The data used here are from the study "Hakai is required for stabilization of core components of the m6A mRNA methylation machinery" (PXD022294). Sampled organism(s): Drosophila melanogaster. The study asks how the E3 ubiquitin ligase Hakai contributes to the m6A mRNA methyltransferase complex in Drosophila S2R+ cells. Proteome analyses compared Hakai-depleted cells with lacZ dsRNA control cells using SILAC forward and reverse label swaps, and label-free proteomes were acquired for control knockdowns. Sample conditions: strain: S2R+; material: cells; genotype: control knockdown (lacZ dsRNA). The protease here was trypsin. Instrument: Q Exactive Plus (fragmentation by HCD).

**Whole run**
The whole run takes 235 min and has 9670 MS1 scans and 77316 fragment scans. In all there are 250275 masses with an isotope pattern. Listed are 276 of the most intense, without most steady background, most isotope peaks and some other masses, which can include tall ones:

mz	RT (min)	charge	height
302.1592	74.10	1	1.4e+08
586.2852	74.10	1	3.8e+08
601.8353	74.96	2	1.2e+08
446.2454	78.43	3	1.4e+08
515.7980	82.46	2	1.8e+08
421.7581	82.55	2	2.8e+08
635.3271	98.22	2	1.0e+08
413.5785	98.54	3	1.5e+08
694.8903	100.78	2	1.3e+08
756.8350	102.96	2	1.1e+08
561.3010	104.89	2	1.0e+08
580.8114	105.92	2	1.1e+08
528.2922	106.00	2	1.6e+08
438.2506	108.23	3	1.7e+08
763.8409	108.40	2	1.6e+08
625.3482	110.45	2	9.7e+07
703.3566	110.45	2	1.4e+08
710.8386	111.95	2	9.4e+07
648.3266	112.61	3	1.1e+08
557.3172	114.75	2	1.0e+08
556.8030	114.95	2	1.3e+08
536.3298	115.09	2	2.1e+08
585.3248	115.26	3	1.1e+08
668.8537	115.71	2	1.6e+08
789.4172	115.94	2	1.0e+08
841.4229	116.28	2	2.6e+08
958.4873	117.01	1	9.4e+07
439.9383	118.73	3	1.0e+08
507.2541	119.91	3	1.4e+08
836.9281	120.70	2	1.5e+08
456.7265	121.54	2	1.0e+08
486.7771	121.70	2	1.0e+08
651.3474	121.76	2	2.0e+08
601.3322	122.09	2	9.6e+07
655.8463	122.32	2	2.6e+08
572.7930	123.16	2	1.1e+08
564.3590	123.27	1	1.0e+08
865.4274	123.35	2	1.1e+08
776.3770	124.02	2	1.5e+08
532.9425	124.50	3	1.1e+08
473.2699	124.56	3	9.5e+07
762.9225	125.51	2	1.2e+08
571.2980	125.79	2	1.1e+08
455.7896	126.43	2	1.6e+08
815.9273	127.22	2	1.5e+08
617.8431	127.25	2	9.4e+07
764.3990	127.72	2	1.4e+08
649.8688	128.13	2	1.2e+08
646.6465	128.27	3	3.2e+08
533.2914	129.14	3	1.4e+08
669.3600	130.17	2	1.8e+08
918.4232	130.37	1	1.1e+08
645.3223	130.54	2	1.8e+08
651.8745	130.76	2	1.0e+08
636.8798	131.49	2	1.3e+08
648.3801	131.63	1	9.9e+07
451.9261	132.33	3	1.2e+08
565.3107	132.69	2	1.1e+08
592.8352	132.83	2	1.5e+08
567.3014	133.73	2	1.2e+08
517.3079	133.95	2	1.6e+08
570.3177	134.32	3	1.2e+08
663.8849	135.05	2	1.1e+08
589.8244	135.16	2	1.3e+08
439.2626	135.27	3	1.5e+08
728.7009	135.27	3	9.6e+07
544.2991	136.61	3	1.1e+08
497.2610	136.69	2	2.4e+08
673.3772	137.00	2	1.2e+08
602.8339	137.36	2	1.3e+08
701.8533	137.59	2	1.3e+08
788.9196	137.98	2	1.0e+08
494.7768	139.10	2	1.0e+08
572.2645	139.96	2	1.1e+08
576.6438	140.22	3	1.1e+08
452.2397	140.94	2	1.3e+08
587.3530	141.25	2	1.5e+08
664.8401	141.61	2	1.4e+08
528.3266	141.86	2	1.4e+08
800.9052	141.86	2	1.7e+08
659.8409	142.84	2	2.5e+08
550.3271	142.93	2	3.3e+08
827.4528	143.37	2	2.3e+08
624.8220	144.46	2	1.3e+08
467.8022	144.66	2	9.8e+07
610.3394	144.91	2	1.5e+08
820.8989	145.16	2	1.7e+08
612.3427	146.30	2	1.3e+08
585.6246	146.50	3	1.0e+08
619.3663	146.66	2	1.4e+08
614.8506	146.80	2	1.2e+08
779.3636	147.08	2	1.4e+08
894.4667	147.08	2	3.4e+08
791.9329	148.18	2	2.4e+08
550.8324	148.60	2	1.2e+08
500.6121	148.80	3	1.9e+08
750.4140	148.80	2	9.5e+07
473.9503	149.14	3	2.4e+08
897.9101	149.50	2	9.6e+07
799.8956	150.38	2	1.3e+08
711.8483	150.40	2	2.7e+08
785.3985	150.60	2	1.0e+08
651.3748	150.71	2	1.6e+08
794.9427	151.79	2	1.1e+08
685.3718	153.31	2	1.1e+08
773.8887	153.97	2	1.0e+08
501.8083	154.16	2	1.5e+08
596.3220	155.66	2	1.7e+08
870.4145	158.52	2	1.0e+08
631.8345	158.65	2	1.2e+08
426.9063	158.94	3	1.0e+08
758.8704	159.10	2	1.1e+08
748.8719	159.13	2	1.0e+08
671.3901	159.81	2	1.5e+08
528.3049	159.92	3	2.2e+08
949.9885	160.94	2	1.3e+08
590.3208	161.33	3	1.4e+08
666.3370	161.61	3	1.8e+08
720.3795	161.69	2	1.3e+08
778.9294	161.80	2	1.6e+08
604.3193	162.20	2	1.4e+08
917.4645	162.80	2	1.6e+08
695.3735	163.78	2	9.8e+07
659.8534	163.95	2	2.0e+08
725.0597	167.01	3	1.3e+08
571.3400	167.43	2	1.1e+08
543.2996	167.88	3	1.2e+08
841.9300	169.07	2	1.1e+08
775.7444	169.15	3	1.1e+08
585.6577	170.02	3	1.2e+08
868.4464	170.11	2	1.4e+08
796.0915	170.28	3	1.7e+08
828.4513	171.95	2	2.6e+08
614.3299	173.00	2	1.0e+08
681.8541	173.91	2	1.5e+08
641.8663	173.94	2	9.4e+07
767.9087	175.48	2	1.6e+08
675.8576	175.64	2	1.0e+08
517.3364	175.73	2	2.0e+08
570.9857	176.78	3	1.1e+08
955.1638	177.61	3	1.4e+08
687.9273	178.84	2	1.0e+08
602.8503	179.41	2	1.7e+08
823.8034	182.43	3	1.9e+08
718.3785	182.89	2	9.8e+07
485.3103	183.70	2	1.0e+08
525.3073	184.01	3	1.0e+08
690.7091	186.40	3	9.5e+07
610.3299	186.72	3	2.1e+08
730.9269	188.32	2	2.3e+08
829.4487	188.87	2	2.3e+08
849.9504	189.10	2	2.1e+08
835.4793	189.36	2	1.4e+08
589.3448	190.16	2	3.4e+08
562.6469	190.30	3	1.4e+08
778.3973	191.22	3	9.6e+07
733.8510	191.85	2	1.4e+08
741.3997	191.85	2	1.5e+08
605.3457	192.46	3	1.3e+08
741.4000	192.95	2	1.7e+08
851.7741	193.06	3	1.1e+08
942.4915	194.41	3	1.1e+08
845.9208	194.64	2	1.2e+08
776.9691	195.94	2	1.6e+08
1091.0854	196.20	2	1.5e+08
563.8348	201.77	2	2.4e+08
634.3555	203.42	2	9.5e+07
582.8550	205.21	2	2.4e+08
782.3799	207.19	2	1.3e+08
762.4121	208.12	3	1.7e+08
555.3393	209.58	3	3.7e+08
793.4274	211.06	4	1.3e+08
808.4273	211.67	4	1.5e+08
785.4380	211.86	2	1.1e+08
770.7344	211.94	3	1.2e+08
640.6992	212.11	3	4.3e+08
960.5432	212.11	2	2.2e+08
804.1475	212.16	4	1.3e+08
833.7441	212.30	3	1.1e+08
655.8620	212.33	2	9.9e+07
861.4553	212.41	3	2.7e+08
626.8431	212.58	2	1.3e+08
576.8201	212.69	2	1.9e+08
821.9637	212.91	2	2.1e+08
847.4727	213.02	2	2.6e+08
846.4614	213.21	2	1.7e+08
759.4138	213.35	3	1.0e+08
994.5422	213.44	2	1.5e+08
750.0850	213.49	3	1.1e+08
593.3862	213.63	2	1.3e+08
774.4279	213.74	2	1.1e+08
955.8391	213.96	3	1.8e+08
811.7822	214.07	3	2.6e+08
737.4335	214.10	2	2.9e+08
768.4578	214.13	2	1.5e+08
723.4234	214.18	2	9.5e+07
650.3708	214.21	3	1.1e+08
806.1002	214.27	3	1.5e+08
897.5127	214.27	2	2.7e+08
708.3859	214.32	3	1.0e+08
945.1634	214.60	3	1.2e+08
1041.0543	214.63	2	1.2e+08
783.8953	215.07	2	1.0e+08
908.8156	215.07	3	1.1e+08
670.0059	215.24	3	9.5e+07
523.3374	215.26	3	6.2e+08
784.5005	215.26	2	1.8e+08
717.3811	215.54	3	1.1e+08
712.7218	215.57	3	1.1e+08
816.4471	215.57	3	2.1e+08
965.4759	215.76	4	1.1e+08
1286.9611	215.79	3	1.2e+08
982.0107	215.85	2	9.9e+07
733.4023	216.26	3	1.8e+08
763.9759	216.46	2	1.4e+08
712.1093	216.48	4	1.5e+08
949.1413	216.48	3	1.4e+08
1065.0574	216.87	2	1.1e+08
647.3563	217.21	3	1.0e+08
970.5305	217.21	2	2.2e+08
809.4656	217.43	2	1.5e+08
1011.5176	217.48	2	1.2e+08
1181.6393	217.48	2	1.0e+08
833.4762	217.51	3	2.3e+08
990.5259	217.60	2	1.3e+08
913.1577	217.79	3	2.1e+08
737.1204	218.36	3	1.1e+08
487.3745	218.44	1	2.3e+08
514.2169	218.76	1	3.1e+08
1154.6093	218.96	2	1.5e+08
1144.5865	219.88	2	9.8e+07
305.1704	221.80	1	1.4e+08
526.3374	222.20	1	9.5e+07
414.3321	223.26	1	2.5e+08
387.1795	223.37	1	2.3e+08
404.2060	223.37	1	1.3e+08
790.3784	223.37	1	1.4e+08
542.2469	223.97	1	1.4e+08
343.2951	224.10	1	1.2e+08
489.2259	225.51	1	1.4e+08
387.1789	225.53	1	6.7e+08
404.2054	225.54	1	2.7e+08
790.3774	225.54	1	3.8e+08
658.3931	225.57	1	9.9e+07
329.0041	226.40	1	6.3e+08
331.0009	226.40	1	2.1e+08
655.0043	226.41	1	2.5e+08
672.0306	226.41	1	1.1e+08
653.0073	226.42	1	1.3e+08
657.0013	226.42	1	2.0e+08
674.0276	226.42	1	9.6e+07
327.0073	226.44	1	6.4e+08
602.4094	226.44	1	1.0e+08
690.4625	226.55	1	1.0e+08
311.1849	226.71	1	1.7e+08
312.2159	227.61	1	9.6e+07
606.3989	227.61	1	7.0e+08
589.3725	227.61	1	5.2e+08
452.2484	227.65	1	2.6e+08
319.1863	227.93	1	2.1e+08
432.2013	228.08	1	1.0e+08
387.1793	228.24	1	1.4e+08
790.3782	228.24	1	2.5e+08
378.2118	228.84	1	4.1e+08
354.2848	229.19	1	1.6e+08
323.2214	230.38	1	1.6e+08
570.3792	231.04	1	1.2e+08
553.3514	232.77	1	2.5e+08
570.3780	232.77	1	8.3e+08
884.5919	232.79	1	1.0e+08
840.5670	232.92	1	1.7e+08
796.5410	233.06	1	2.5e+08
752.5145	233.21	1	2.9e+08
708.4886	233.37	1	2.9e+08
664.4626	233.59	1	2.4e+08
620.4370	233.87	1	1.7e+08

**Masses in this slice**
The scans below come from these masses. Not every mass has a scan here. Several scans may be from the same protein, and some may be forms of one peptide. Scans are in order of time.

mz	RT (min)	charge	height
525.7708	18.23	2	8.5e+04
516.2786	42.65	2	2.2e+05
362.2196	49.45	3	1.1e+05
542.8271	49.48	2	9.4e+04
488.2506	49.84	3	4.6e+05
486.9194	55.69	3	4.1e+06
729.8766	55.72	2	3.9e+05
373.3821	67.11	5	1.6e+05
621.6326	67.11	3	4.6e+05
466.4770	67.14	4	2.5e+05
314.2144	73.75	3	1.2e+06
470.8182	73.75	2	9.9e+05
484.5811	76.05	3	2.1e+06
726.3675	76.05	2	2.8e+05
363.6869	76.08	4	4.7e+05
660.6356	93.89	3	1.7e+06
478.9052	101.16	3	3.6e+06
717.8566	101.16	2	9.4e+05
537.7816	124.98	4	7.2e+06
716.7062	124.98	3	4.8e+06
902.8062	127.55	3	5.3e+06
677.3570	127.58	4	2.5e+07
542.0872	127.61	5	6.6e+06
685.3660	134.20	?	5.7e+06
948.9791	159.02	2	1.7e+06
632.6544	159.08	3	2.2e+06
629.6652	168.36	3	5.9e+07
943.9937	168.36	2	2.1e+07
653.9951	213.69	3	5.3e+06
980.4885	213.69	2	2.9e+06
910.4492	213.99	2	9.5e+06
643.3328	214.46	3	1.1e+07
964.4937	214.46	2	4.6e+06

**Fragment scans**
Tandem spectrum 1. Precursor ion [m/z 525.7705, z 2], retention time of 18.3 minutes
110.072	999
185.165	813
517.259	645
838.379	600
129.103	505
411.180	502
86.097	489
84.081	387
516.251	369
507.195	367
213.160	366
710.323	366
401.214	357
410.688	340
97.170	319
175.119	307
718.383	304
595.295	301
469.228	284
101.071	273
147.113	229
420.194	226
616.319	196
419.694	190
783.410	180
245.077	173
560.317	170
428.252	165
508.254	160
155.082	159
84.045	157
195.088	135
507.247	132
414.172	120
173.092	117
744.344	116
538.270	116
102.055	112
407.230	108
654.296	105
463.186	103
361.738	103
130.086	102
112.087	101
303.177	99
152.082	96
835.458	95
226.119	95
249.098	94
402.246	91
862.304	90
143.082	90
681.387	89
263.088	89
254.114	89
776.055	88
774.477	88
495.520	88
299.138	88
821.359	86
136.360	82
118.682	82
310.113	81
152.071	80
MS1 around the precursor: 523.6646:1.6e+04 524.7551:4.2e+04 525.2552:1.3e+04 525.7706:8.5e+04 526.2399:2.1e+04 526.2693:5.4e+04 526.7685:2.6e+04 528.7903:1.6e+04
Explained peaks:
  175.12 y1 +R
  401.21 y3 +PE
  538.27 y4 +H
  595.30 y5 +G
  710.32 y6 +D
  838.38 y7 +Q
  419.69 y7++
  469.23 y8++ +V
  213.16 b2 +LV
  821.36 y7-NH3
  410.69 y7-H2O++
  411.18 y7-NH3++
  185.17 a2
  517.26 p-NH3++
  195.09 internal GH
  310.11 internal DGH
  84.05 imm E-H2O
  86.10 imm L/I
  101.07 imm Q
  102.06 imm E
  110.07 imm H
  112.09 imm R-NH3
Putative peptide: LVQDGHPER
Certainty: firm, 99%
Protein: Spectrin alpha chain (alpha-Spec, P13395)

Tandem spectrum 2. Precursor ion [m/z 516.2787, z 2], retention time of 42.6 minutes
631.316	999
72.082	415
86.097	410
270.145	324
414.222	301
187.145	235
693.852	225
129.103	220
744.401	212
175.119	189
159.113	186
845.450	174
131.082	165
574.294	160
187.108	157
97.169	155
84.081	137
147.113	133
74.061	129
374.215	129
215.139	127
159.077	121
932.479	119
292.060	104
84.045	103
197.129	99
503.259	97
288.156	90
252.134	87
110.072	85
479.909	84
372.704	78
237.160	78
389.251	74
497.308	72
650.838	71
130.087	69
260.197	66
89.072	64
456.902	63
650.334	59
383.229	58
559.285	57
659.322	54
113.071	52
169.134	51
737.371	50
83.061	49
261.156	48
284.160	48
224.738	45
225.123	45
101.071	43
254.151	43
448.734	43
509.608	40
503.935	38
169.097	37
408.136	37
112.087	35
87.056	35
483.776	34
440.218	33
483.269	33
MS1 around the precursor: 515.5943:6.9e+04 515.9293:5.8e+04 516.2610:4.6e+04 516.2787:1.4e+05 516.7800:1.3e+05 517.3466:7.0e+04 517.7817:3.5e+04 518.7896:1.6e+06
Explained peaks:
  175.12 y1 +R
  374.22 y3 +AQ
  503.26 y4 +E
  574.29 y5 +A
  631.32 y6 +G
  744.40 y7 +L
  372.70 y7++
  845.45 y8 +T
  932.48 y9 +S
  187.11 b2 +VS
  288.16 b3 +T
  414.22 y8-H2O++
  169.10 b2-H2O
  270.15 b3-H2O
  383.23 b4-H2O
  159.11 a2
  187.15 internal TL-CO
  197.13 internal TL-H2O
  215.14 internal TL
  72.08 imm V
  74.06 imm T
  84.05 imm E-H2O
  86.10 imm L/I
  101.07 imm Q
  112.09 imm R-NH3
Putative peptide: VSTLGAEAQR
Certainty: firm, 99%
Protein: Spectrin alpha chain (alpha-Spec, P13395)

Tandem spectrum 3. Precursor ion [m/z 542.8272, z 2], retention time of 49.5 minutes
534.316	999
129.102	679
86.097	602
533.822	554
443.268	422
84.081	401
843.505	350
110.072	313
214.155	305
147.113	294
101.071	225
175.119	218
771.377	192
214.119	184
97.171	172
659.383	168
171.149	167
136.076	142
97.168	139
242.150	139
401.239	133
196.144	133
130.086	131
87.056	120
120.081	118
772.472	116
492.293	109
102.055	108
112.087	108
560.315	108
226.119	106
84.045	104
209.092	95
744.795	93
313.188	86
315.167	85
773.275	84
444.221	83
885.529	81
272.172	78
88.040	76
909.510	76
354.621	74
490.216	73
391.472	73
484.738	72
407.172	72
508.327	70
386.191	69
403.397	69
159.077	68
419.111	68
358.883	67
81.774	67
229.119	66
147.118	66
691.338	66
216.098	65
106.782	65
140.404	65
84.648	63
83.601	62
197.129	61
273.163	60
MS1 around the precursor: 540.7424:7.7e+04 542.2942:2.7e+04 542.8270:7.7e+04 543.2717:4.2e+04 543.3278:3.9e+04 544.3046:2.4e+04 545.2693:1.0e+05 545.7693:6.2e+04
Explained peaks:
  147.11 y1 +K
  560.32 y4 +RQE
  659.38 y5 +V
  772.47 y6 +I
  843.51 y7 +A
  242.15 b2 +QL
  313.19 b3 +A
  129.10 y1-H2O
  130.09 y1-NH3
  101.07 a1
  214.16 a2
  533.82 p-H2O++
  534.32 p-NH3++
  84.05 imm E-H2O
  84.08 imm K-NH3
  86.10 imm L/I
  102.06 imm E
  112.09 imm R-NH3
Putative peptide: QLAIVRQEK
Certainty: firm, 99%
Protein: Spectrin alpha chain (alpha-Spec, P13395)

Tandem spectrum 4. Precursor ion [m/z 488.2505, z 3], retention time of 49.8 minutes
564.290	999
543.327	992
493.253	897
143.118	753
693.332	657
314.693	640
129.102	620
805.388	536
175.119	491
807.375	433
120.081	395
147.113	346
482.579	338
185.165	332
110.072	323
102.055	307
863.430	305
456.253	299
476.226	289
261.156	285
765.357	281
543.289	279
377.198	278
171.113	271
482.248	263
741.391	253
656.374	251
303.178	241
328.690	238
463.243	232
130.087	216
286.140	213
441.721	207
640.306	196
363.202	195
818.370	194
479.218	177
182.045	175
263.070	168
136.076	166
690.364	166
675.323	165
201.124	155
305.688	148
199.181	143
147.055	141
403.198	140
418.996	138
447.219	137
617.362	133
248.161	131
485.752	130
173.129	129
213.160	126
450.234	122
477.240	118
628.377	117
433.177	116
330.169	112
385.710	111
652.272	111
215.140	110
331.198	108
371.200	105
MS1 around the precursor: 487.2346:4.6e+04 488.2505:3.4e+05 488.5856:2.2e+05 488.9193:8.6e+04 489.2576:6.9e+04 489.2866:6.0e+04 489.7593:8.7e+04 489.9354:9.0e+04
Explained peaks:
  175.12 y1 +R
  303.18 y2 +Q
  493.25 y3 +W(kyn)
  564.29 y4 +A
  693.33 y5 +E
  807.38 y6 +N
  543.29 b4
  656.37 b5 +L
  328.69 b5++
  385.71 b6++ +N
  450.23 b7++ +E
  485.75 b8++ +A
  476.23 y3-NH3
  675.32 y5-H2O
  377.20 b6-NH3++
  441.72 b7-NH3++
  477.24 b8-NH3++
  628.38 a5
  482.25 p-H2O+++
  482.58 p-NH3+++
  102.06 imm E
Putative peptide: RKEELNEAW(kyn)QR
Certainty: good, 90%
Protein: Spectrin alpha chain (alpha-Spec, P13395)

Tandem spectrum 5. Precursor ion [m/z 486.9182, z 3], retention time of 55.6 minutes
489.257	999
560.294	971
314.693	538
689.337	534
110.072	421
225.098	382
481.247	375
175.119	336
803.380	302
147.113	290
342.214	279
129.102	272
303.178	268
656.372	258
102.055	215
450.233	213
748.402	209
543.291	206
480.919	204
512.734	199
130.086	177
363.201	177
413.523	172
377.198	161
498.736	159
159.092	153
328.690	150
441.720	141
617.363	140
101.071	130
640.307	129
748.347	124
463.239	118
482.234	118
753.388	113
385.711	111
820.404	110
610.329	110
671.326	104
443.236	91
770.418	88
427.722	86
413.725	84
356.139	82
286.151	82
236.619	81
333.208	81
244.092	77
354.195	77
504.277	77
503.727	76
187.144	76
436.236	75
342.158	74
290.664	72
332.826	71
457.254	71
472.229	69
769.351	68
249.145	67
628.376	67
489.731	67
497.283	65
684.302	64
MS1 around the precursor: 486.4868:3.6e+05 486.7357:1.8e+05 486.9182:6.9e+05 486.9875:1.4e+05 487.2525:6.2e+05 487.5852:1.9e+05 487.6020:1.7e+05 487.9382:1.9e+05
Relative to scan 4, this peptide measures about 4.00 Da lighter. Shared peaks include that scan's b4, b5, b5++, b6++, b7++, y1 and y2. Moved by the same mass: scan 4's y3 to 489.26, y4 to 560.29, y5 to 689.34, y6 to 803.38.
Explained peaks:
  175.12 y1 +R
  303.18 y2 +Q
  489.26 y3 +W
  560.29 y4 +A
  689.34 y5 +E
  803.38 y6 +N
  543.29 b4
  656.37 b5 +L
  328.69 b5++
  770.42 b6 +N
  385.71 b6++
  450.23 b7++ +E
  286.15 y2-NH3
  472.23 y3-NH3
  236.62 y3-NH3++
  671.33 y5-H2O
  753.39 b6-NH3
  377.20 b6-NH3++
  441.72 b7-NH3++
  628.38 a5
  480.92 p-H2O+++
  481.25 p-NH3+++
  244.09 internal NE
  101.07 imm Q
  102.06 imm E
  159.09 imm W
Putative peptide: RKEELNEAWQR
Certainty: firm, 99%
Protein: Spectrin alpha chain (alpha-Spec, P13395)

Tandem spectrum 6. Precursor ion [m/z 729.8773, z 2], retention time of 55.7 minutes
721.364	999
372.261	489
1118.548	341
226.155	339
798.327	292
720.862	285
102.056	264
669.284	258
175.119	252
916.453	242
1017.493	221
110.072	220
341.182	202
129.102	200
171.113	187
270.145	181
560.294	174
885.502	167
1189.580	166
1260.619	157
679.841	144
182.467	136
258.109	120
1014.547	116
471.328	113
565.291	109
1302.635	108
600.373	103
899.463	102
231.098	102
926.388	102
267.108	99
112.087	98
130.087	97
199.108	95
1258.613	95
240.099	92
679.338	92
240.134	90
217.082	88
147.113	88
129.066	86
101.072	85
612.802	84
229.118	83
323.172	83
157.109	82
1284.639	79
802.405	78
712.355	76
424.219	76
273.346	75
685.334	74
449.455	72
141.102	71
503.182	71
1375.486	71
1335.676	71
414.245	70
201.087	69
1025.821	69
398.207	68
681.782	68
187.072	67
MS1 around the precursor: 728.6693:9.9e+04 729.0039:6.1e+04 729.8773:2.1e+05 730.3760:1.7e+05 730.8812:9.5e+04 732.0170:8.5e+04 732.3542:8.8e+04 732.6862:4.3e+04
Explained peaks:
  175.12 y1 +R
  560.29 y4 +AWQ
  916.45 y7 +LNE
  1302.64 y10 +KEE
  414.25 b3 +RKE
  899.46 b7
  1284.64 b10 +AWQ
  157.11 y1-H2O
  720.86 p-H2O++
  721.36 p-NH3++
  101.07 imm Q
  102.06 imm E
  112.09 imm R-NH3
Putative peptide: RKEELNEAWQR
Certainty: good, 95%
Protein: Spectrin alpha chain (alpha-Spec, P13395)

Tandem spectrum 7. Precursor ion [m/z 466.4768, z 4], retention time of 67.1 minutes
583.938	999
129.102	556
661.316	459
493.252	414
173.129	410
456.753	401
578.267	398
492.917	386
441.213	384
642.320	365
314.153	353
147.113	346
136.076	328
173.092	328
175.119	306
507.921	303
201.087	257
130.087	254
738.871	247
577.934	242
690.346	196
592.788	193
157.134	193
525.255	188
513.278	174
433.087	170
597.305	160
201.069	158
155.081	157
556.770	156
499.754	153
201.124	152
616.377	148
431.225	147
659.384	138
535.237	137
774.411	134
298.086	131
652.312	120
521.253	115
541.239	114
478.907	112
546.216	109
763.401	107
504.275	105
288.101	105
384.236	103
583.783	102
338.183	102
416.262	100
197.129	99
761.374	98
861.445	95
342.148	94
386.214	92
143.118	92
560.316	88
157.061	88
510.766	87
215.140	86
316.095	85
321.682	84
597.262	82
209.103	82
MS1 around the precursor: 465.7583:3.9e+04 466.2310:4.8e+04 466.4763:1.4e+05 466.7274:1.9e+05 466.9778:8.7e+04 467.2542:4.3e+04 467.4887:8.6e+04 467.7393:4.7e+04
Explained peaks:
  147.11 y1 +K
  659.38 y5
  774.41 y6 +D
  861.45 y7 +S
  431.23 y7++
  499.75 y8++ +H
  592.79 y10++ +AD
  661.32 y11++ +H
  441.21 y11+++
  478.91 y12+++ +I
  761.37 y13++ +S
  507.92 y13+++
  583.94 y14+++ +C(nem)
  342.15 b2 +LC(nem)
  129.10 y1-H2O
  130.09 y1-NH3
  321.68 y5-NH3++
  583.78 y10-H2O++
  652.31 y11-H2O++
  314.15 a2
  338.18 internal SIH
  513.28 internal DQIR
Putative peptide: LC(nem)SIHADHSDQIRDK
Certainty: firm, 99%
Protein: Spectrin alpha chain (alpha-Spec, P13395)

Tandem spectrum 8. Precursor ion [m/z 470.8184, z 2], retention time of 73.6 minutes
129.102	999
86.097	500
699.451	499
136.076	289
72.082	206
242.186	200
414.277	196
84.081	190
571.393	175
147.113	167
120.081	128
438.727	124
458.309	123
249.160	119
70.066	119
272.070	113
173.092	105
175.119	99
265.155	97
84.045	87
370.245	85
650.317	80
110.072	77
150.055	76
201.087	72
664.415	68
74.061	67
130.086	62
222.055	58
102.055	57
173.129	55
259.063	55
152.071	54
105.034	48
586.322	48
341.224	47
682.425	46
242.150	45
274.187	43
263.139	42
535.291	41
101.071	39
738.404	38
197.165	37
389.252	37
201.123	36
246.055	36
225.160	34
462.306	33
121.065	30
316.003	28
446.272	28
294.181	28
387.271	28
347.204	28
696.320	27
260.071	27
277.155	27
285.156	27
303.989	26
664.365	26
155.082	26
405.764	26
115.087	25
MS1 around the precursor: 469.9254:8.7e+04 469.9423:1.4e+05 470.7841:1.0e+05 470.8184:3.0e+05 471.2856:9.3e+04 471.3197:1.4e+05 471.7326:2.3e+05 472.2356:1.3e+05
Explained peaks:
  175.12 y1 +R
  274.19 y2 +V
  387.27 y3 +I
  458.31 y4 +A
  571.39 y5 +L
  699.45 y6 +Q
  414.28 y7++ +K
  242.19 b2 +LK
  370.25 b3 +Q
  682.43 y6-NH3
  405.76 y7-NH3++
  225.16 b2-NH3
  462.31 p-NH3++
  72.08 imm V
  84.05 imm Q-NH3
  84.08 imm K-NH3
  86.10 imm L/I
  101.07 imm Q
Putative peptide: LKQLAIVR
Certainty: firm, 99%
Protein: Spectrin alpha chain (alpha-Spec, P13395)

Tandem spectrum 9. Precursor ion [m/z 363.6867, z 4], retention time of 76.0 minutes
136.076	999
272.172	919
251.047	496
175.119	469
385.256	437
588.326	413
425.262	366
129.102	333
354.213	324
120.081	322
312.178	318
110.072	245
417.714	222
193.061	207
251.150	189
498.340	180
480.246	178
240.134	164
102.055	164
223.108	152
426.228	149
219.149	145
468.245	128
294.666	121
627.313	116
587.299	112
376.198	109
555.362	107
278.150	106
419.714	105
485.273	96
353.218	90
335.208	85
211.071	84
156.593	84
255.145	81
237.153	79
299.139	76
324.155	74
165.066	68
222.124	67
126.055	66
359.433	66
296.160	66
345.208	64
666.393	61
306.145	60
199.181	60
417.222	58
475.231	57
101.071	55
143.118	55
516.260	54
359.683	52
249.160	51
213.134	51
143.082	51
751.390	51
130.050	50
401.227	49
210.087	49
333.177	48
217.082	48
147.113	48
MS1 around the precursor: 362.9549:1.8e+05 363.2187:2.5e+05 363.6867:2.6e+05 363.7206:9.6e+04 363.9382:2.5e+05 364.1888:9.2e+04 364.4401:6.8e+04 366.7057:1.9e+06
Explained peaks:
  175.12 y1 +R
  312.18 y2 +H
  156.59 y2++
  425.26 y3 +L
  213.13 y3++
  588.33 y4 +Y
  294.67 y4++
  751.39 y5 +Y
  376.20 y5++
  419.71 y6++ +S
  485.27 b4
  475.23 y7-H2O++
  240.13 b2-NH3
  120.08 b2-H2O++
  353.22 b3-NH3
  468.25 b4-NH3
  101.07 a1
  359.43 p-NH3++++
  217.08 internal ES
  251.15 internal LH
  102.06 imm E
  110.07 imm H
  136.08 imm Y
  359.68 p-NH3++++ isotope
Putative peptide: QKLDESYYLHR
Certainty: firm, 99%
Protein: Spectrin alpha chain (alpha-Spec, P13395)

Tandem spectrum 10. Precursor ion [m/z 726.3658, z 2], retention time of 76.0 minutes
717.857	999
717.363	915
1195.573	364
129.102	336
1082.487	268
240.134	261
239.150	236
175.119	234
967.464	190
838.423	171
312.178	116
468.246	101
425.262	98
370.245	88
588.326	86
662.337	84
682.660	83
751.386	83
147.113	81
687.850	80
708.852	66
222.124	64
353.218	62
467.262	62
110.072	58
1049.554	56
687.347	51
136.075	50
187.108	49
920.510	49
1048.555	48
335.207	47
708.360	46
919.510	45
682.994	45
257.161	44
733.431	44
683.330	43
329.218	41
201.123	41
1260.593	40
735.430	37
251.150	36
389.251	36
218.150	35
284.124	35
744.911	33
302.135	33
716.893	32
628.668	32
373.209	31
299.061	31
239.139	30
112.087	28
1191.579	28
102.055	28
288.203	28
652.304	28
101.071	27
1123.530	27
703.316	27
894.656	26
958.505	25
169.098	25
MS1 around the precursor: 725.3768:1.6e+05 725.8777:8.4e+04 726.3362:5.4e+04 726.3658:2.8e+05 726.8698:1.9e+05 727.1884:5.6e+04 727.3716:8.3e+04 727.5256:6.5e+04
The same neutral mass as scan 9, in a different charge state and at about the same time. The peaks in common include scan 9's y1, y2, y3, y4 and y5.
Explained peaks:
  175.12 y1 +R
  312.18 y2 +H
  425.26 y3 +L
  588.33 y4 +Y
  751.39 y5 +Y
  838.42 y6 +S
  967.46 y7 +E
  1082.49 y8 +D
  1195.57 y9 +L
  662.34 y10++ +K
  257.16 b2 +QK
  370.25 b3 +L
  239.15 b2-H2O
  240.13 b2-NH3
  353.22 b3-NH3
  467.26 b4-H2O
  468.25 b4-NH3
  683.33 b6-H2O
  1123.53 b9-NH3
  1260.59 b10-NH3
  101.07 a1
  717.36 p-H2O++
  717.86 p-NH3++
  251.15 internal LH
  102.06 imm E
  110.07 imm H
  112.09 imm R-NH3
  136.08 imm Y
Putative peptide: QKLDESYYLHR
Certainty: firm, 99%
Protein: Spectrin alpha chain (alpha-Spec, P13395)

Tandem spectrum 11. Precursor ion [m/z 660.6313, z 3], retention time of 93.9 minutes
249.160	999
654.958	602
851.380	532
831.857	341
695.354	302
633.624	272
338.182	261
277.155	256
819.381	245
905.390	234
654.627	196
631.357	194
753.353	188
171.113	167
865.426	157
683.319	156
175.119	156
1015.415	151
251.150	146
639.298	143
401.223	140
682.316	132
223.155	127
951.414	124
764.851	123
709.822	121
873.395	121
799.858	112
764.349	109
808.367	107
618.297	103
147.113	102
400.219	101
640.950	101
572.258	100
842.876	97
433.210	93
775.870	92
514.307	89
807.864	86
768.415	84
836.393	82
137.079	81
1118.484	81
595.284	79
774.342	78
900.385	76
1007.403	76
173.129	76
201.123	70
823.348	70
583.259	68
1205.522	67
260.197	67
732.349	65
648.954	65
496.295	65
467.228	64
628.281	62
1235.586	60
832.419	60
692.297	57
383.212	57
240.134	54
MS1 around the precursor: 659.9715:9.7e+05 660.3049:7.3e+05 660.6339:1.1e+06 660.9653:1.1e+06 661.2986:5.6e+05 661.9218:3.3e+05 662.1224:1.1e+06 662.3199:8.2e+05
Explained peaks:
  175.12 y1 +R
  338.18 y2 +Y
  467.23 y3 +E
  595.28 y4 +Q
  682.32 y5 +S
  753.35 y6 +A
  900.39 y7 +M(ox)
  1015.42 y8 +D
  572.26 y9++ +K
  709.82 y11++ +FQ
  774.34 y12++ +E
  831.86 y13++ +D
  905.39 y14++ +F
  171.11 b1 +(ac)-K
  433.21 b3 +FD
  836.39 y7-CH4SO
  951.41 y8-CH4SO
  799.86 y13-CH4SO++
  823.35 y13-NH3++
  873.40 y14-CH4SO++
  692.30 b5-NH3
  639.30 p-CH4SO+++
  654.63 p-H2O+++
  654.96 p-NH3+++
Putative peptide: (ac)-KFDEFQKDM(ox)ASQEYR
Certainty: good, 90%
Protein: Spectrin alpha chain (alpha-Spec, P13395)

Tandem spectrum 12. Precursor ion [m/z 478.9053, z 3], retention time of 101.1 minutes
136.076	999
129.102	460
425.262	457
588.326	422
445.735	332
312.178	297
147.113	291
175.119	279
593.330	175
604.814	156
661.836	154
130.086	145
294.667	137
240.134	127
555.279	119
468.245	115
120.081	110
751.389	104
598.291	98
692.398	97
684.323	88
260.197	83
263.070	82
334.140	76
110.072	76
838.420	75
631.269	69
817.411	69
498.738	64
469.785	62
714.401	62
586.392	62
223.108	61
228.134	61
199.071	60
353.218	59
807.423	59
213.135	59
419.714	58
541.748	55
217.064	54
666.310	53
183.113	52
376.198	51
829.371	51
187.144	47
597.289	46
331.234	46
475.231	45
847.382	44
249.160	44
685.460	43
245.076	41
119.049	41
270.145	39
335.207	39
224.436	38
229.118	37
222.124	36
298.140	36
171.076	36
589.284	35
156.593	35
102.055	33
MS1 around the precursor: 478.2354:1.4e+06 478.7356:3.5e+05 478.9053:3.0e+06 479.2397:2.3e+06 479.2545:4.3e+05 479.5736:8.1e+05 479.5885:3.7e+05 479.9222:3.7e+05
Relative to scan 10, the neutral mass is about 17.02 Da lighter. Shared peaks include that scan's y1, y2, y3, y4, y5 and y6. Moved by the same mass: that scan's b2 to 240.13, b3 to 353.22.
Explained peaks:
  175.12 y1 +R
  312.18 y2 +H
  156.59 y2++
  425.26 y3 +L
  213.14 y3++
  588.33 y4 +Y
  294.67 y4++
  751.39 y5 +Y
  376.20 y5++
  838.42 y6 +S
  419.71 y6++
  541.75 y8++ +DE
  598.29 y9++ +L
  240.13 b2 +(pyro)-QK
  353.22 b3 +L
  468.25 b4 +D
  597.29 b5 +E
  684.32 b6 +S
  847.38 b7 +Y
  475.23 y7-H2O++
  589.28 y9-H2O++
  222.12 b2-H2O
  223.11 b2-NH3
  335.21 b3-H2O
  666.31 b6-H2O
  829.37 b7-H2O
  229.12 internal LD
  245.08 internal DE
  102.06 imm E
  110.07 imm H
  136.08 imm Y
Putative peptide: (pyro)-QKLDESYYLHR
Certainty: firm, 99%
Protein: Spectrin alpha chain (alpha-Spec, P13395)
Looks chimeric with: M(ox)DVDFAIK (2+), giving y1 147.11, y2 260.20, b2 263.07, y3 331.23, y5 593.33, y6 692.40, y7 807.42

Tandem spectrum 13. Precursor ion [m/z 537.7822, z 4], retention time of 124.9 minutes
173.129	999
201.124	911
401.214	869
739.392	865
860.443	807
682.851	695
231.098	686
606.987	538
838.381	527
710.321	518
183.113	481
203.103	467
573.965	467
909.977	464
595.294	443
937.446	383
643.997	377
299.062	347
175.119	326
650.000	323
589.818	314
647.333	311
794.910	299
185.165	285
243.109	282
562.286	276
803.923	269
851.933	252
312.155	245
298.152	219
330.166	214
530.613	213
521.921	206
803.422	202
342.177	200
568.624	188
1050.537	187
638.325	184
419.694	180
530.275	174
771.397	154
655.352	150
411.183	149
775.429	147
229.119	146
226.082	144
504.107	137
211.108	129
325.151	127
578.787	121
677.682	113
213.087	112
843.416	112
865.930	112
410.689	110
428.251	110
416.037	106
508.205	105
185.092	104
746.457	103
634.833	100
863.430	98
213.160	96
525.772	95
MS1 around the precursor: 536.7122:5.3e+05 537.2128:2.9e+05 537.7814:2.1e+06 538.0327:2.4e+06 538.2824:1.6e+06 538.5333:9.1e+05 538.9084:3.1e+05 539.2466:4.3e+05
Compared with scan 1, this peptide measures about 1097.57 Da heavier. The peaks in common include scan 1's y1, y3, y5, y6, y7 and y7++.
Explained peaks:
  175.12 y1 +R
  401.21 y3 +PE
  595.29 y5 +GH
  298.15 y5++
  710.32 y6 +D
  838.38 y7 +Q
  419.69 y7++
  937.45 y8 +V
  1050.54 y9 +L
  525.77 y9++
  589.82 y10++ +K
  647.33 y11++ +D
  682.85 y12++ +A
  739.39 y13++ +L
  803.42 y14++ +Q
  860.44 y15++ +N
  573.97 y15+++
  909.98 y16++ +V
  606.99 y16+++
  650.00 y17+++ +E
  201.12 b2 +VT
  330.17 b3 +E
  410.69 y7-H2O++
  411.18 y7-NH3++
  638.33 y11-H2O++
  794.91 y14-NH3++
  851.93 y15-NH3++
  183.11 b2-H2O
  312.16 b3-H2O
  173.13 a2
  185.17 internal LV-CO
  203.10 internal TE-CO
  211.11 internal EV-H2O
  213.09 internal TE-H2O
  213.16 internal LV
  229.12 internal EV
  231.10 internal TE
  243.11 internal NQ
  342.18 internal VNQ
  428.25 internal LADK
  803.92 y14++ isotope
Putative peptide: VTEVNQLADKLVQDGHPER
Certainty: firm, 99%
Protein: Spectrin alpha chain (alpha-Spec, P13395)

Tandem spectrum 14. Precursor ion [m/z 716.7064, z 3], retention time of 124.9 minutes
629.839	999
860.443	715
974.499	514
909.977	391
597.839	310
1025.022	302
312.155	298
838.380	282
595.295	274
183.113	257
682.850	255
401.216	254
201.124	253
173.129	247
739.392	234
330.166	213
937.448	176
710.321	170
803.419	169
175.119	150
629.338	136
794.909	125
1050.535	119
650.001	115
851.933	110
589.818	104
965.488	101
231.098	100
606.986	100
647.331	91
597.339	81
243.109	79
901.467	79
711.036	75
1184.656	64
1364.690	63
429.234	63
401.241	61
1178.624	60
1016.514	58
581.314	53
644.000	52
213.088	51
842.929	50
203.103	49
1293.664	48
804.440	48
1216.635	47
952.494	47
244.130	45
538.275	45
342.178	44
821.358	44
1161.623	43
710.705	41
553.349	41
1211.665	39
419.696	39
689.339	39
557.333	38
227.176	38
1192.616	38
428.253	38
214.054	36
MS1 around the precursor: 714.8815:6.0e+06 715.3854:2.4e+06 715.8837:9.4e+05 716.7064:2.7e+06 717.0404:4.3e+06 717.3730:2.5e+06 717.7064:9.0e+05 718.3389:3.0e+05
The same neutral mass as scan 13, in a different charge state and at about the same time. Shared peaks include that scan's y11++, y12++, y13++, y14++, y15++, y16++, y16+++ and y17+++.
Explained peaks:
  175.12 y1 +R
  401.22 y3 +PE
  538.28 y4 +H
  595.30 y5 +G
  710.32 y6 +D
  838.38 y7 +Q
  419.70 y7++
  937.45 y8 +V
  1050.54 y9 +L
  1178.62 y10 +K
  589.82 y10++
  1293.66 y11 +D
  647.33 y11++
  1364.69 y12 +A
  682.85 y12++
  739.39 y13++ +L
  803.42 y14++ +Q
  860.44 y15++ +N
  909.98 y16++ +V
  606.99 y16+++
  974.50 y17++ +E
  650.00 y17+++
  1025.02 y18++ +T
  201.12 b2 +VT
  330.17 b3 +E
  429.23 b4 +V
  1211.67 b11
  821.36 y7-NH3
  794.91 y14-NH3++
  851.93 y15-NH3++
  901.47 y16-NH3++
  965.49 y17-H2O++
  1016.51 y18-NH3++
  183.11 b2-H2O
  312.16 b3-H2O
  173.13 a2
  401.24 a4
  710.71 p-H2O+++
  711.04 p-NH3+++
  203.10 internal TE-CO
  213.09 internal TE-H2O
  231.10 internal TE
  243.11 internal NQ
  244.13 internal DK
  342.18 internal VNQ
  428.25 internal LADK
Putative peptide: VTEVNQLADKLVQDGHPER
Certainty: firm, 99%
Protein: Spectrin alpha chain (alpha-Spec, P13395)

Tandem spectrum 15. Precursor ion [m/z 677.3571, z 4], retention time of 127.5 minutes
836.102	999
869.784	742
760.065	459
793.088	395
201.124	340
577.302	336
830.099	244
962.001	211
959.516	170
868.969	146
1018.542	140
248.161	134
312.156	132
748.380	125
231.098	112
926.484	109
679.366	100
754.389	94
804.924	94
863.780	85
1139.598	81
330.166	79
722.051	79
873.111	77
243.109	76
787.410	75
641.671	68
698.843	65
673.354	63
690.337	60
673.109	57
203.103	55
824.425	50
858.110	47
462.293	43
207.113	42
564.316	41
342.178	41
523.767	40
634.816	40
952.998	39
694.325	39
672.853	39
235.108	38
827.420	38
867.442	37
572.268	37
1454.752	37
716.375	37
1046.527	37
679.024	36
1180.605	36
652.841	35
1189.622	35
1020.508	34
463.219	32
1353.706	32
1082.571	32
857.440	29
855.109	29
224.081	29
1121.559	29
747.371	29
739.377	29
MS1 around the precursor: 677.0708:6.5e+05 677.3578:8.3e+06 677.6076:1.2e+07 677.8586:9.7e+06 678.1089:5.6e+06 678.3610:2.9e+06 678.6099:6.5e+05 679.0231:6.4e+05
Compared with scan 13, this peptide measures about 558.30 Da heavier. Shared peaks include that scan's b2 and b3. Moved by the same mass, divided by the ion's charge: that scan's y3 to 959.52 (y8 here), y5++ to 577.30 (y10++ here), y7++ to 698.84 (y12++ here), y9++ to 804.92 (y14++ here), y10++ to 868.97 (y15++ here).
Explained peaks:
  248.16 y2 +TK
  462.29 y4 +TI
  959.52 y8
  577.30 y10++ +GH
  634.82 y11++ +D
  698.84 y12++ +Q
  748.38 y13++ +V
  804.92 y14++ +L
  868.97 y15++ +K
  926.48 y16++ +D
  962.00 y17++ +A
  641.67 y17+++
  1018.54 y18++ +L
  679.37 y18+++
  1082.57 y19++ +Q
  722.05 y19+++
  1139.60 y20++ +N
  760.07 y20+++
  793.09 y21+++ +V
  836.10 y22+++ +E
  869.78 y23+++ +T
  201.12 b2 +VT
  330.17 b3 +E
  690.34 y12-NH3++
  739.38 y13-H2O++
  953.00 y17-H2O++
  1180.61 y21-NH3++
  312.16 b3-H2O
  672.85 p-H2O++++
  1353.71 p++
  203.10 internal TE-CO
  231.10 internal TE
  243.11 internal NQ
  342.18 internal VNQ
  673.11 p-H2O++++ isotope
  673.35 p-H2O++++ 2nd isotope
Putative peptide: VTEVNQLADKLVQDGHPERDTITK
Certainty: firm, 99%
Protein: Spectrin alpha chain (alpha-Spec, P13395)

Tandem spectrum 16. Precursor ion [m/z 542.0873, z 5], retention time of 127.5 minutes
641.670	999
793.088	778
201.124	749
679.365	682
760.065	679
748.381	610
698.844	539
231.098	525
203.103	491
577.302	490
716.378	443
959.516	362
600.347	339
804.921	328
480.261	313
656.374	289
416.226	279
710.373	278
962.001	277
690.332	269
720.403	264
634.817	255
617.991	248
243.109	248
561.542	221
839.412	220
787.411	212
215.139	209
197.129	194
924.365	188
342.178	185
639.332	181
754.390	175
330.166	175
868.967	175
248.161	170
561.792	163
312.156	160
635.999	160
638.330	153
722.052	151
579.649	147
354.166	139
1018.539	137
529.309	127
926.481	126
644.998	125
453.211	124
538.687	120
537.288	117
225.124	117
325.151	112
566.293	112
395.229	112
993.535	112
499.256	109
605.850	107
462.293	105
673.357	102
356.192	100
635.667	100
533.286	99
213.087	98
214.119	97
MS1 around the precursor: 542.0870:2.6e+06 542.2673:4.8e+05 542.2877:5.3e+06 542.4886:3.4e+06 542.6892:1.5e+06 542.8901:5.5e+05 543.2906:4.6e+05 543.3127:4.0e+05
The same neutral mass as scan 15, in a different charge state and at about the same time. Shared peaks include scan 15's y16++, y17++, y17+++, y18++, y18+++, y19+++, y20+++ and y21+++.
Explained peaks:
  248.16 y2 +TK
  462.29 y4 +TI
  959.52 y8
  480.26 y8++
  577.30 y10++ +GH
  634.82 y11++ +D
  698.84 y12++ +Q
  748.38 y13++ +V
  499.26 y13+++
  804.92 y14++ +L
  868.97 y15++ +K
  579.65 y15+++
  926.48 y16++ +D
  617.99 y16+++
  962.00 y17++ +A
  641.67 y17+++
  1018.54 y18++ +L
  679.37 y18+++
  722.05 y19+++ +Q
  760.07 y20+++ +N
  793.09 y21+++ +V
  201.12 b2 +VT
  330.17 b3 +E
  690.33 y12-NH3++
  312.16 b3-H2O
  538.69 p-NH3^5
  197.13 internal TI-H2O
  203.10 internal TE-CO
  213.09 internal TE-H2O
  214.12 internal VN
  215.14 internal TI
  231.10 internal TE
  243.11 internal NQ
  342.18 internal VNQ
  356.19 internal NQL
Putative peptide: VTEVNQLADKLVQDGHPERDTITK
Certainty: firm, 99%
Protein: Spectrin alpha chain (alpha-Spec, P13395)

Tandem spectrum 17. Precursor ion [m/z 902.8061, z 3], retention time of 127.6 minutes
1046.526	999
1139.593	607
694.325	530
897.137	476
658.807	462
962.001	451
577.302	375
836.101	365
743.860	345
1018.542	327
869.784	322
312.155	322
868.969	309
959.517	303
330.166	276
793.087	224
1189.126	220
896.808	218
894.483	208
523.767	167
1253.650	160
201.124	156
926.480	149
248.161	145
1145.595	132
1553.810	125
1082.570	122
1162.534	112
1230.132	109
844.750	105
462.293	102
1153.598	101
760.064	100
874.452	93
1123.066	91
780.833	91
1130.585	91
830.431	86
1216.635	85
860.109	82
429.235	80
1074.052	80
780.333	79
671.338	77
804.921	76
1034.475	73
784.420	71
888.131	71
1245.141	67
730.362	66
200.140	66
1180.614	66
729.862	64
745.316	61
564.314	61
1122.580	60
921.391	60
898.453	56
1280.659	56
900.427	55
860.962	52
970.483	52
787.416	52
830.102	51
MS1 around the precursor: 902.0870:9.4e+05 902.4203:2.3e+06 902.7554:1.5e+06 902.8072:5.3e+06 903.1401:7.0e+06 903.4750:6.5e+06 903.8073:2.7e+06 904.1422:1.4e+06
Same neutral mass as scan 15, in a different charge state and at about the same time. The peaks in common include that scan's y16++, y17++, y18++, y19++, y20++, y21+++, y22+++ and y23+++.
Explained peaks:
  248.16 y2 +TK
  462.29 y4 +TI
  959.52 y8
  1153.60 y10 +GH
  577.30 y10++
  804.92 y14++
  868.97 y15++ +K
  926.48 y16++ +D
  962.00 y17++ +A
  1018.54 y18++ +L
  1082.57 y19++ +Q
  1139.59 y20++ +N
  1189.13 y21++ +V
  793.09 y21+++
  1253.65 y22++ +E
  836.10 y22+++
  869.78 y23+++ +T
  201.12 b2 +VT
  330.17 b3 +E
  429.24 b4 +V
  671.34 b6 +NQ
  784.42 b7 +L
  970.48 b9 +AD
  1553.81 b14
  874.45 b16++ +GH
  1123.07 b20++
  1230.13 b22++ +TI
  1280.66 b23++ +T
  1074.05 y19-NH3++
  1130.59 y20-H2O++
  1180.61 y21-NH3++
  1245.14 y22-NH3++
  312.16 b3-H2O
  896.81 p-H2O+++
  897.14 p-NH3+++
Putative peptide: VTEVNQLADKLVQDGHPERDTITK
Certainty: firm, 99%
Protein: Spectrin alpha chain (alpha-Spec, P13395)

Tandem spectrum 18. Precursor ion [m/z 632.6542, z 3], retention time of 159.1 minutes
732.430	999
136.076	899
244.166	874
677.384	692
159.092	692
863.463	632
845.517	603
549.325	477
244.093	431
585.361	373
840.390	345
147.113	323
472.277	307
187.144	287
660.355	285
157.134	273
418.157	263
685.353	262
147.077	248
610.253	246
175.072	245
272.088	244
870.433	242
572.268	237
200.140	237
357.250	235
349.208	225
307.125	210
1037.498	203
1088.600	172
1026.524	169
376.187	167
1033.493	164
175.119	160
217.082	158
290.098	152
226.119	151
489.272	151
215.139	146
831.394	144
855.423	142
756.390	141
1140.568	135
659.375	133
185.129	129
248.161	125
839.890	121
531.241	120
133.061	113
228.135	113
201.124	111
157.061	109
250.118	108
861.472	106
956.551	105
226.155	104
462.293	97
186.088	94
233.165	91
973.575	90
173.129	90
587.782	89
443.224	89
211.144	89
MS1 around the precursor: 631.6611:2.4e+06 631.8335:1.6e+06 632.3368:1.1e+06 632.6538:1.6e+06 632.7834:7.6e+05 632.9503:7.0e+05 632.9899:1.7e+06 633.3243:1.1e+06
Explained peaks:
  147.11 y1 +K
  248.16 y2 +T
  349.21 y3 +T
  462.29 y4 +L
  549.33 y5 +S
  677.38 y6 +Q
  863.46 y7 +W
  1026.52 y8 +Y
  1140.57 y9 +N
  443.22 b4
  572.27 b5 +E
  685.35 b6 +I
  756.39 b7 +A
  870.43 b8 +N
  1033.49 b9 +Y
  659.38 y6-H2O
  660.36 y6-NH3
  226.12 b2-H2O
  136.08 imm Y
  159.09 imm W
Putative peptide: DKQAEIANYWQSLTTK
Certainty: firm, 99%
Protein: Spectrin alpha chain (alpha-Spec, P13395)
Looks chimeric with: SSDQLFIDLPK (2+), giving b2 175.07, y2 244.17, b3 290.10, y3 357.25, b4 418.16, y4 472.28, b5 531.24, y5 585.36, y6 732.43, y7 845.52, y8 973.58, y9 1088.60

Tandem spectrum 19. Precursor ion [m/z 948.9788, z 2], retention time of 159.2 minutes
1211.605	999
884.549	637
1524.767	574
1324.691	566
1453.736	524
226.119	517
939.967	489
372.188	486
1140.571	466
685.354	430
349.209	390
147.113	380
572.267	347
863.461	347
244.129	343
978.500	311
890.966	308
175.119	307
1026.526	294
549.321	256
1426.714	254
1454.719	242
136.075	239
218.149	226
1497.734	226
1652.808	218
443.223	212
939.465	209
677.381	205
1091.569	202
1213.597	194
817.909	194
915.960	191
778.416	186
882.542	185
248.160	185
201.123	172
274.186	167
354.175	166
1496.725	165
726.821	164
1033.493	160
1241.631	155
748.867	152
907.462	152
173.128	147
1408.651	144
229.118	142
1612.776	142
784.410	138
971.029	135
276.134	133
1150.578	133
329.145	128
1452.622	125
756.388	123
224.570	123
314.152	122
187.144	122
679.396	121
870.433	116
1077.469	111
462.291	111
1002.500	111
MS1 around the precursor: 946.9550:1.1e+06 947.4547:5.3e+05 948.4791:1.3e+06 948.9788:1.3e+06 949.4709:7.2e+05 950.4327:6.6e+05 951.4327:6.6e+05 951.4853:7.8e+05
Explained peaks:
  147.11 y1 +K
  248.16 y2 +T
  349.21 y3 +T
  462.29 y4 +L
  549.32 y5 +S
  677.38 y6 +Q
  863.46 y7 +W
  1026.53 y8 +Y
  1140.57 y9 +N
  1211.61 y10 +A
  1324.69 y11 +I
  1453.74 y12 +E
  1524.77 y13 +A
  890.97 y15++ +KQ
  244.13 b2 +DK
  372.19 b3 +Q
  443.22 b4 +A
  572.27 b5 +E
  685.35 b6 +I
  756.39 b7 +A
  870.43 b8 +N
  1033.49 b9 +Y
  817.91 y14-H2O++
  226.12 b2-H2O
  354.18 b3-H2O
  939.47 p-H2O++
  939.97 p-NH3++
  173.13 internal SL-CO
  201.12 internal SL
  329.15 internal QAE
  136.08 imm Y
Putative peptide: DKQAEIANYWQSLTTK isolated at M+1
Certainty: firm, 99%
Protein: Spectrin alpha chain (alpha-Spec, P13395)

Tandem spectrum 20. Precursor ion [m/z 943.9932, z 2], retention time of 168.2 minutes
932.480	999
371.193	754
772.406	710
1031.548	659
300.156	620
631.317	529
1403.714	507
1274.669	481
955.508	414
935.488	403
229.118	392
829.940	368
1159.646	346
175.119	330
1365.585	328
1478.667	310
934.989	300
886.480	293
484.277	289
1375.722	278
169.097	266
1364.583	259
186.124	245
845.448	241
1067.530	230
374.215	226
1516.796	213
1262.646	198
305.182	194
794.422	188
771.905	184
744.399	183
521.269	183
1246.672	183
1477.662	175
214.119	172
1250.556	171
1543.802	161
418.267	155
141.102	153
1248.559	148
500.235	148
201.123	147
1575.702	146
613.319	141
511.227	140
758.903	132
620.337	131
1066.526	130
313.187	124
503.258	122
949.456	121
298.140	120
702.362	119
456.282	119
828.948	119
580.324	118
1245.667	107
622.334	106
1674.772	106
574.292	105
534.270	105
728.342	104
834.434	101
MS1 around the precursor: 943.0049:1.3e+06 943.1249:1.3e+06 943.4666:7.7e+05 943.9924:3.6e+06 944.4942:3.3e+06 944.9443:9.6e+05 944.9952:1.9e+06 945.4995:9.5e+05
Against scan 2, the neutral mass is about 855.43 Da heavier. The peaks in common include scan 2's y1, y3, y4, y5, y6, y7, y8 and y9.
Explained peaks:
  175.12 y1 +R
  374.22 y3 +AQ
  503.26 y4 +E
  574.29 y5 +A
  631.32 y6 +G
  744.40 y7 +L
  845.45 y8 +T
  932.48 y9 +S
  1031.55 y10 +V
  1159.65 y11 +K
  580.32 y11++
  1274.67 y12 +D
  1403.71 y13 +E
  702.36 y13++
  1516.80 y14 +L
  758.90 y14++
  794.42 y15++ +A
  829.94 y16++ +A
  886.48 y17++ +L
  229.12 b2 +DL
  300.16 b3 +A
  371.19 b4 +A
  484.28 b5 +L
  613.32 b6 +E
  728.34 b7 +D
  955.51 b9 +KV
  201.12 a2
  456.28 a5
  934.99 p-H2O++
  935.49 p-NH3++
Putative peptide: DLAALEDKVSTLGAEAQR
Certainty: firm, 99%
Protein: Spectrin alpha chain (alpha-Spec, P13395)

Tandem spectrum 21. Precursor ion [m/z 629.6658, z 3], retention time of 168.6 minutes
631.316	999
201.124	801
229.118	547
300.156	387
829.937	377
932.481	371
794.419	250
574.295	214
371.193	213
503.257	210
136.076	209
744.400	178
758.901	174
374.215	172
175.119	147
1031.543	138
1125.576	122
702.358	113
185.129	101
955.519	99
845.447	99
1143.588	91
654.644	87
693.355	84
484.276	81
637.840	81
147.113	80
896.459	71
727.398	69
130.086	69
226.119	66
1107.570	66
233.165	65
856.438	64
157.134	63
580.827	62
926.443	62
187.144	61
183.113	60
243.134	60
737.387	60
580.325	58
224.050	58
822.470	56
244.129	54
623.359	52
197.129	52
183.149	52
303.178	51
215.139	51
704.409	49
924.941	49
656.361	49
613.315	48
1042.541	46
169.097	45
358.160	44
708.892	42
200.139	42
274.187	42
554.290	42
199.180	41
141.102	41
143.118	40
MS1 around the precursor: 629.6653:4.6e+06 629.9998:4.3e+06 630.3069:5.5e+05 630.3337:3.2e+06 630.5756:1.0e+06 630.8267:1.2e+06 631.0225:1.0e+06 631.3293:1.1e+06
The same neutral mass as scan 20, in a different charge state and at about the same time. The peaks in common include that scan's y8, y9, y10, y11++, y13++, y14++, y15++ and y16++.
Explained peaks:
  175.12 y1 +R
  303.18 y2 +Q
  374.22 y3 +A
  503.26 y4 +E
  574.30 y5 +A
  631.32 y6 +G
  744.40 y7 +L
  845.45 y8 +T
  932.48 y9 +S
  1031.54 y10 +V
  580.33 y11++ +K
  637.84 y12++ +D
  702.36 y13++ +E
  758.90 y14++ +L
  794.42 y15++ +A
  829.94 y16++ +A
  229.12 b2 +DL
  300.16 b3 +A
  371.19 b4 +A
  484.28 b5 +L
  613.32 b6 +E
  856.44 b8 +DK
  1042.54 b10 +VS
  1143.59 b11 +T
  693.36 y13-H2O++
  1125.58 b11-H2O
  201.12 a2
  157.13 internal LA-CO
  185.13 internal LA
  187.14 internal TL-CO
  197.13 internal TL-H2O
  215.14 internal TL
  243.13 internal LE
  244.13 internal DK
  358.16 internal LED
  580.83 y11++ isotope
Putative peptide: DLAALEDKVSTLGAEAQR
Certainty: firm, 99%
Protein: Spectrin alpha chain (alpha-Spec, P13395)

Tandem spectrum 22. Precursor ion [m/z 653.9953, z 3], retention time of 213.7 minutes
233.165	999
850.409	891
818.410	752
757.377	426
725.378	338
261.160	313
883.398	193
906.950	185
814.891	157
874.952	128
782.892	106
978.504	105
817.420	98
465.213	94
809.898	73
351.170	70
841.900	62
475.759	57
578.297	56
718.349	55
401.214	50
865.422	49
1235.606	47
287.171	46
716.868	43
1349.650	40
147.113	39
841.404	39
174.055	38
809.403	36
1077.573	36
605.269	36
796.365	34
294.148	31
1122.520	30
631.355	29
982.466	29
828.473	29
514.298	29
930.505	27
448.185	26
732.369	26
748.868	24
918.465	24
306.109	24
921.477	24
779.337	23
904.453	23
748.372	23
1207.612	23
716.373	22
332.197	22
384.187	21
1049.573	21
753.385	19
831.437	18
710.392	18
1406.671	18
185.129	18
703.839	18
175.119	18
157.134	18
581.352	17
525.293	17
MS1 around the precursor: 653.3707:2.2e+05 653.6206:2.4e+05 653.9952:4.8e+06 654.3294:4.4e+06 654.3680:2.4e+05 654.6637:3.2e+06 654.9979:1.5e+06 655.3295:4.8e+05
Explained peaks:
  147.11 y1 +K
  294.15 y2 +M(ox)
  351.17 y3 +G
  465.21 y4 +N
  578.30 y5 +I
  796.37 y6 +W(diox)
  883.40 y7 +S
  982.47 y8 +V
  757.38 y12++
  814.89 y13++ +D
  850.41 y14++ +A
  906.95 y15++ +L
  261.16 b2 +FL
  332.20 b3 +A
  865.42 b7
  978.50 b8 +L
  1077.57 b9 +V
  287.17 y3-CH4SO
  401.21 y4-CH4SO
  448.19 y4-NH3
  514.30 y5-CH4SO
  732.37 y6-CH4SO
  779.34 y6-NH3
  918.47 y8-CH4SO
  1349.65 y11-NH3
  725.38 y12-CH4SO++
  748.87 y12-NH3++
  782.89 y13-CH4SO++
  818.41 y14-CH4SO++
  841.40 y14-H2O++
  841.90 y14-NH3++
  874.95 y15-CH4SO++
  233.17 a2
  1049.57 a9
  157.13 internal LA-CO
  185.13 internal LA
  306.11 internal SW(diox)
Putative peptide: FLADFRDLVSW(diox)INGM(ox)K
Certainty: good, 90%
Protein: Spectrin alpha chain (alpha-Spec, P13395)

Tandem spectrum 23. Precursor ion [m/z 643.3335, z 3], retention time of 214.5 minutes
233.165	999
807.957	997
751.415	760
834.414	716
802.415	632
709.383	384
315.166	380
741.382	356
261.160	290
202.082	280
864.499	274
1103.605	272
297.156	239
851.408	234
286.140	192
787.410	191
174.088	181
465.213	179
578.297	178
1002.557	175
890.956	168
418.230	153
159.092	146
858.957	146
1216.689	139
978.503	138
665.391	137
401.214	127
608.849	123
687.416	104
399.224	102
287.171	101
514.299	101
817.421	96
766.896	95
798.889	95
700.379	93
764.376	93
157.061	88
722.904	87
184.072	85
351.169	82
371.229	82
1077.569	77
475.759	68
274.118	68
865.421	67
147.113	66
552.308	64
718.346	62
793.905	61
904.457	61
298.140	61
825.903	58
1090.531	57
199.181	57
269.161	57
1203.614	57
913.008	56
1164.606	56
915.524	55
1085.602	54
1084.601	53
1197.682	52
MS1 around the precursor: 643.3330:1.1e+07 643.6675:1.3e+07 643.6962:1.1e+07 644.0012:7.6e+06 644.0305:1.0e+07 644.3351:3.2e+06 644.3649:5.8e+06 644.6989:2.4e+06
Compared with scan 22, this peptide measures about 31.99 Da lighter. Shared peaks include scan 22's b2, b7, b8, b9, y1, y3, y4 and y5. Moved by the same mass, divided by the ion's charge: that scan's y6 to 764.38, y7 to 851.41, y12++ to 741.38, y13++ to 798.89, y14++ to 834.41.
Explained peaks:
  147.11 y1 +K
  351.17 y3 +GM(ox)
  465.21 y4 +N
  578.30 y5 +I
  764.38 y6 +W
  851.41 y7 +S
  741.38 y12++
  798.89 y13++ +D
  834.41 y14++ +A
  890.96 y15++ +L
  261.16 b2 +FL
  865.42 b7
  978.50 b8 +L
  1077.57 b9 +V
  1164.61 b10 +S
  287.17 y3-CH4SO
  401.21 y4-CH4SO
  514.30 y5-CH4SO
  700.38 y6-CH4SO
  787.41 y7-CH4SO
  709.38 y12-CH4SO++
  766.90 y13-CH4SO++
  802.42 y14-CH4SO++
  825.90 y14-NH3++
  858.96 y15-CH4SO++
  233.17 a2
  159.09 imm W
Putative peptide: FLADFRDLVSWINGM(ox)K
Certainty: good, 90%
Protein: Spectrin alpha chain (alpha-Spec, P13395)
Looks chimeric with: NSILGDILTSIDRLPSSK (3+), giving b2 202.08, b3 315.17, y4 418.23, y6 687.42, y8 915.52, y9 1002.56, y10 1103.61, y11 1216.69

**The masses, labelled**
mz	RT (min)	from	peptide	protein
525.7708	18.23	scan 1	LVQDGHPER	alpha-Spec
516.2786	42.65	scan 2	VSTLGAEAQR	alpha-Spec
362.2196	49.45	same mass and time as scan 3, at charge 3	QLAIVRQEK	alpha-Spec
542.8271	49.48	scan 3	QLAIVRQEK	alpha-Spec
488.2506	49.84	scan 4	RKEELNEAW(kyn)QR	alpha-Spec
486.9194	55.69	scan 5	RKEELNEAWQR	alpha-Spec
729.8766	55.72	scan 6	RKEELNEAWQR	alpha-Spec
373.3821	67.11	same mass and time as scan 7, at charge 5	LC(nem)SIHADHSDQIRDK	alpha-Spec
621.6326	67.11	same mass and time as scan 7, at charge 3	LC(nem)SIHADHSDQIRDK	alpha-Spec
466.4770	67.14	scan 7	LC(nem)SIHADHSDQIRDK	alpha-Spec
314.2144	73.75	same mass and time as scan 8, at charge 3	LKQLAIVR	alpha-Spec
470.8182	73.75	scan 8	LKQLAIVR	alpha-Spec
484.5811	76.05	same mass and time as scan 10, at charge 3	QKLDESYYLHR	alpha-Spec
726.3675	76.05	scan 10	QKLDESYYLHR	alpha-Spec
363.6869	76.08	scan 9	QKLDESYYLHR	alpha-Spec
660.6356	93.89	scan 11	(ac)-KFDEFQKDM(ox)ASQEYR	alpha-Spec
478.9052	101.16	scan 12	(pyro)-QKLDESYYLHR	alpha-Spec
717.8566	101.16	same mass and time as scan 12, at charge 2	(pyro)-QKLDESYYLHR	alpha-Spec
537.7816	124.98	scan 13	VTEVNQLADKLVQDGHPER	alpha-Spec
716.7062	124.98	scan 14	VTEVNQLADKLVQDGHPER	alpha-Spec
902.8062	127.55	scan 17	VTEVNQLADKLVQDGHPERDTITK	alpha-Spec
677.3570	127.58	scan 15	VTEVNQLADKLVQDGHPERDTITK	alpha-Spec
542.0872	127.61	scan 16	VTEVNQLADKLVQDGHPERDTITK	alpha-Spec
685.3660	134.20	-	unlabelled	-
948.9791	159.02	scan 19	DKQAEIANYWQSLTTK isolated at M+1	alpha-Spec
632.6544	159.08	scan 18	DKQAEIANYWQSLTTK	alpha-Spec
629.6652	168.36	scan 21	DLAALEDKVSTLGAEAQR	alpha-Spec
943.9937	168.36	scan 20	DLAALEDKVSTLGAEAQR	alpha-Spec
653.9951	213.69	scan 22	FLADFRDLVSW(diox)INGM(ox)K	alpha-Spec
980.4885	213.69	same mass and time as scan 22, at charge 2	FLADFRDLVSW(diox)INGM(ox)K	alpha-Spec
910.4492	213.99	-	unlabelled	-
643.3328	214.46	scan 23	FLADFRDLVSWINGM(ox)K	alpha-Spec
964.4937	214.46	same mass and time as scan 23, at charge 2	FLADFRDLVSWINGM(ox)K	alpha-Spec

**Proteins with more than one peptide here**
- Scans 1, 2, 3, 4, 5, 6, 7, 8, 9, 10, 11, 12, 13, 14, 15, 16, 17, 18, 19, 20, 21, 22 and 23: 13 peptides of Spectrin alpha chain (alpha-Spec, P13395). These scans cover residues 193-253, 306-352 and 358-384 of its 2415 residues.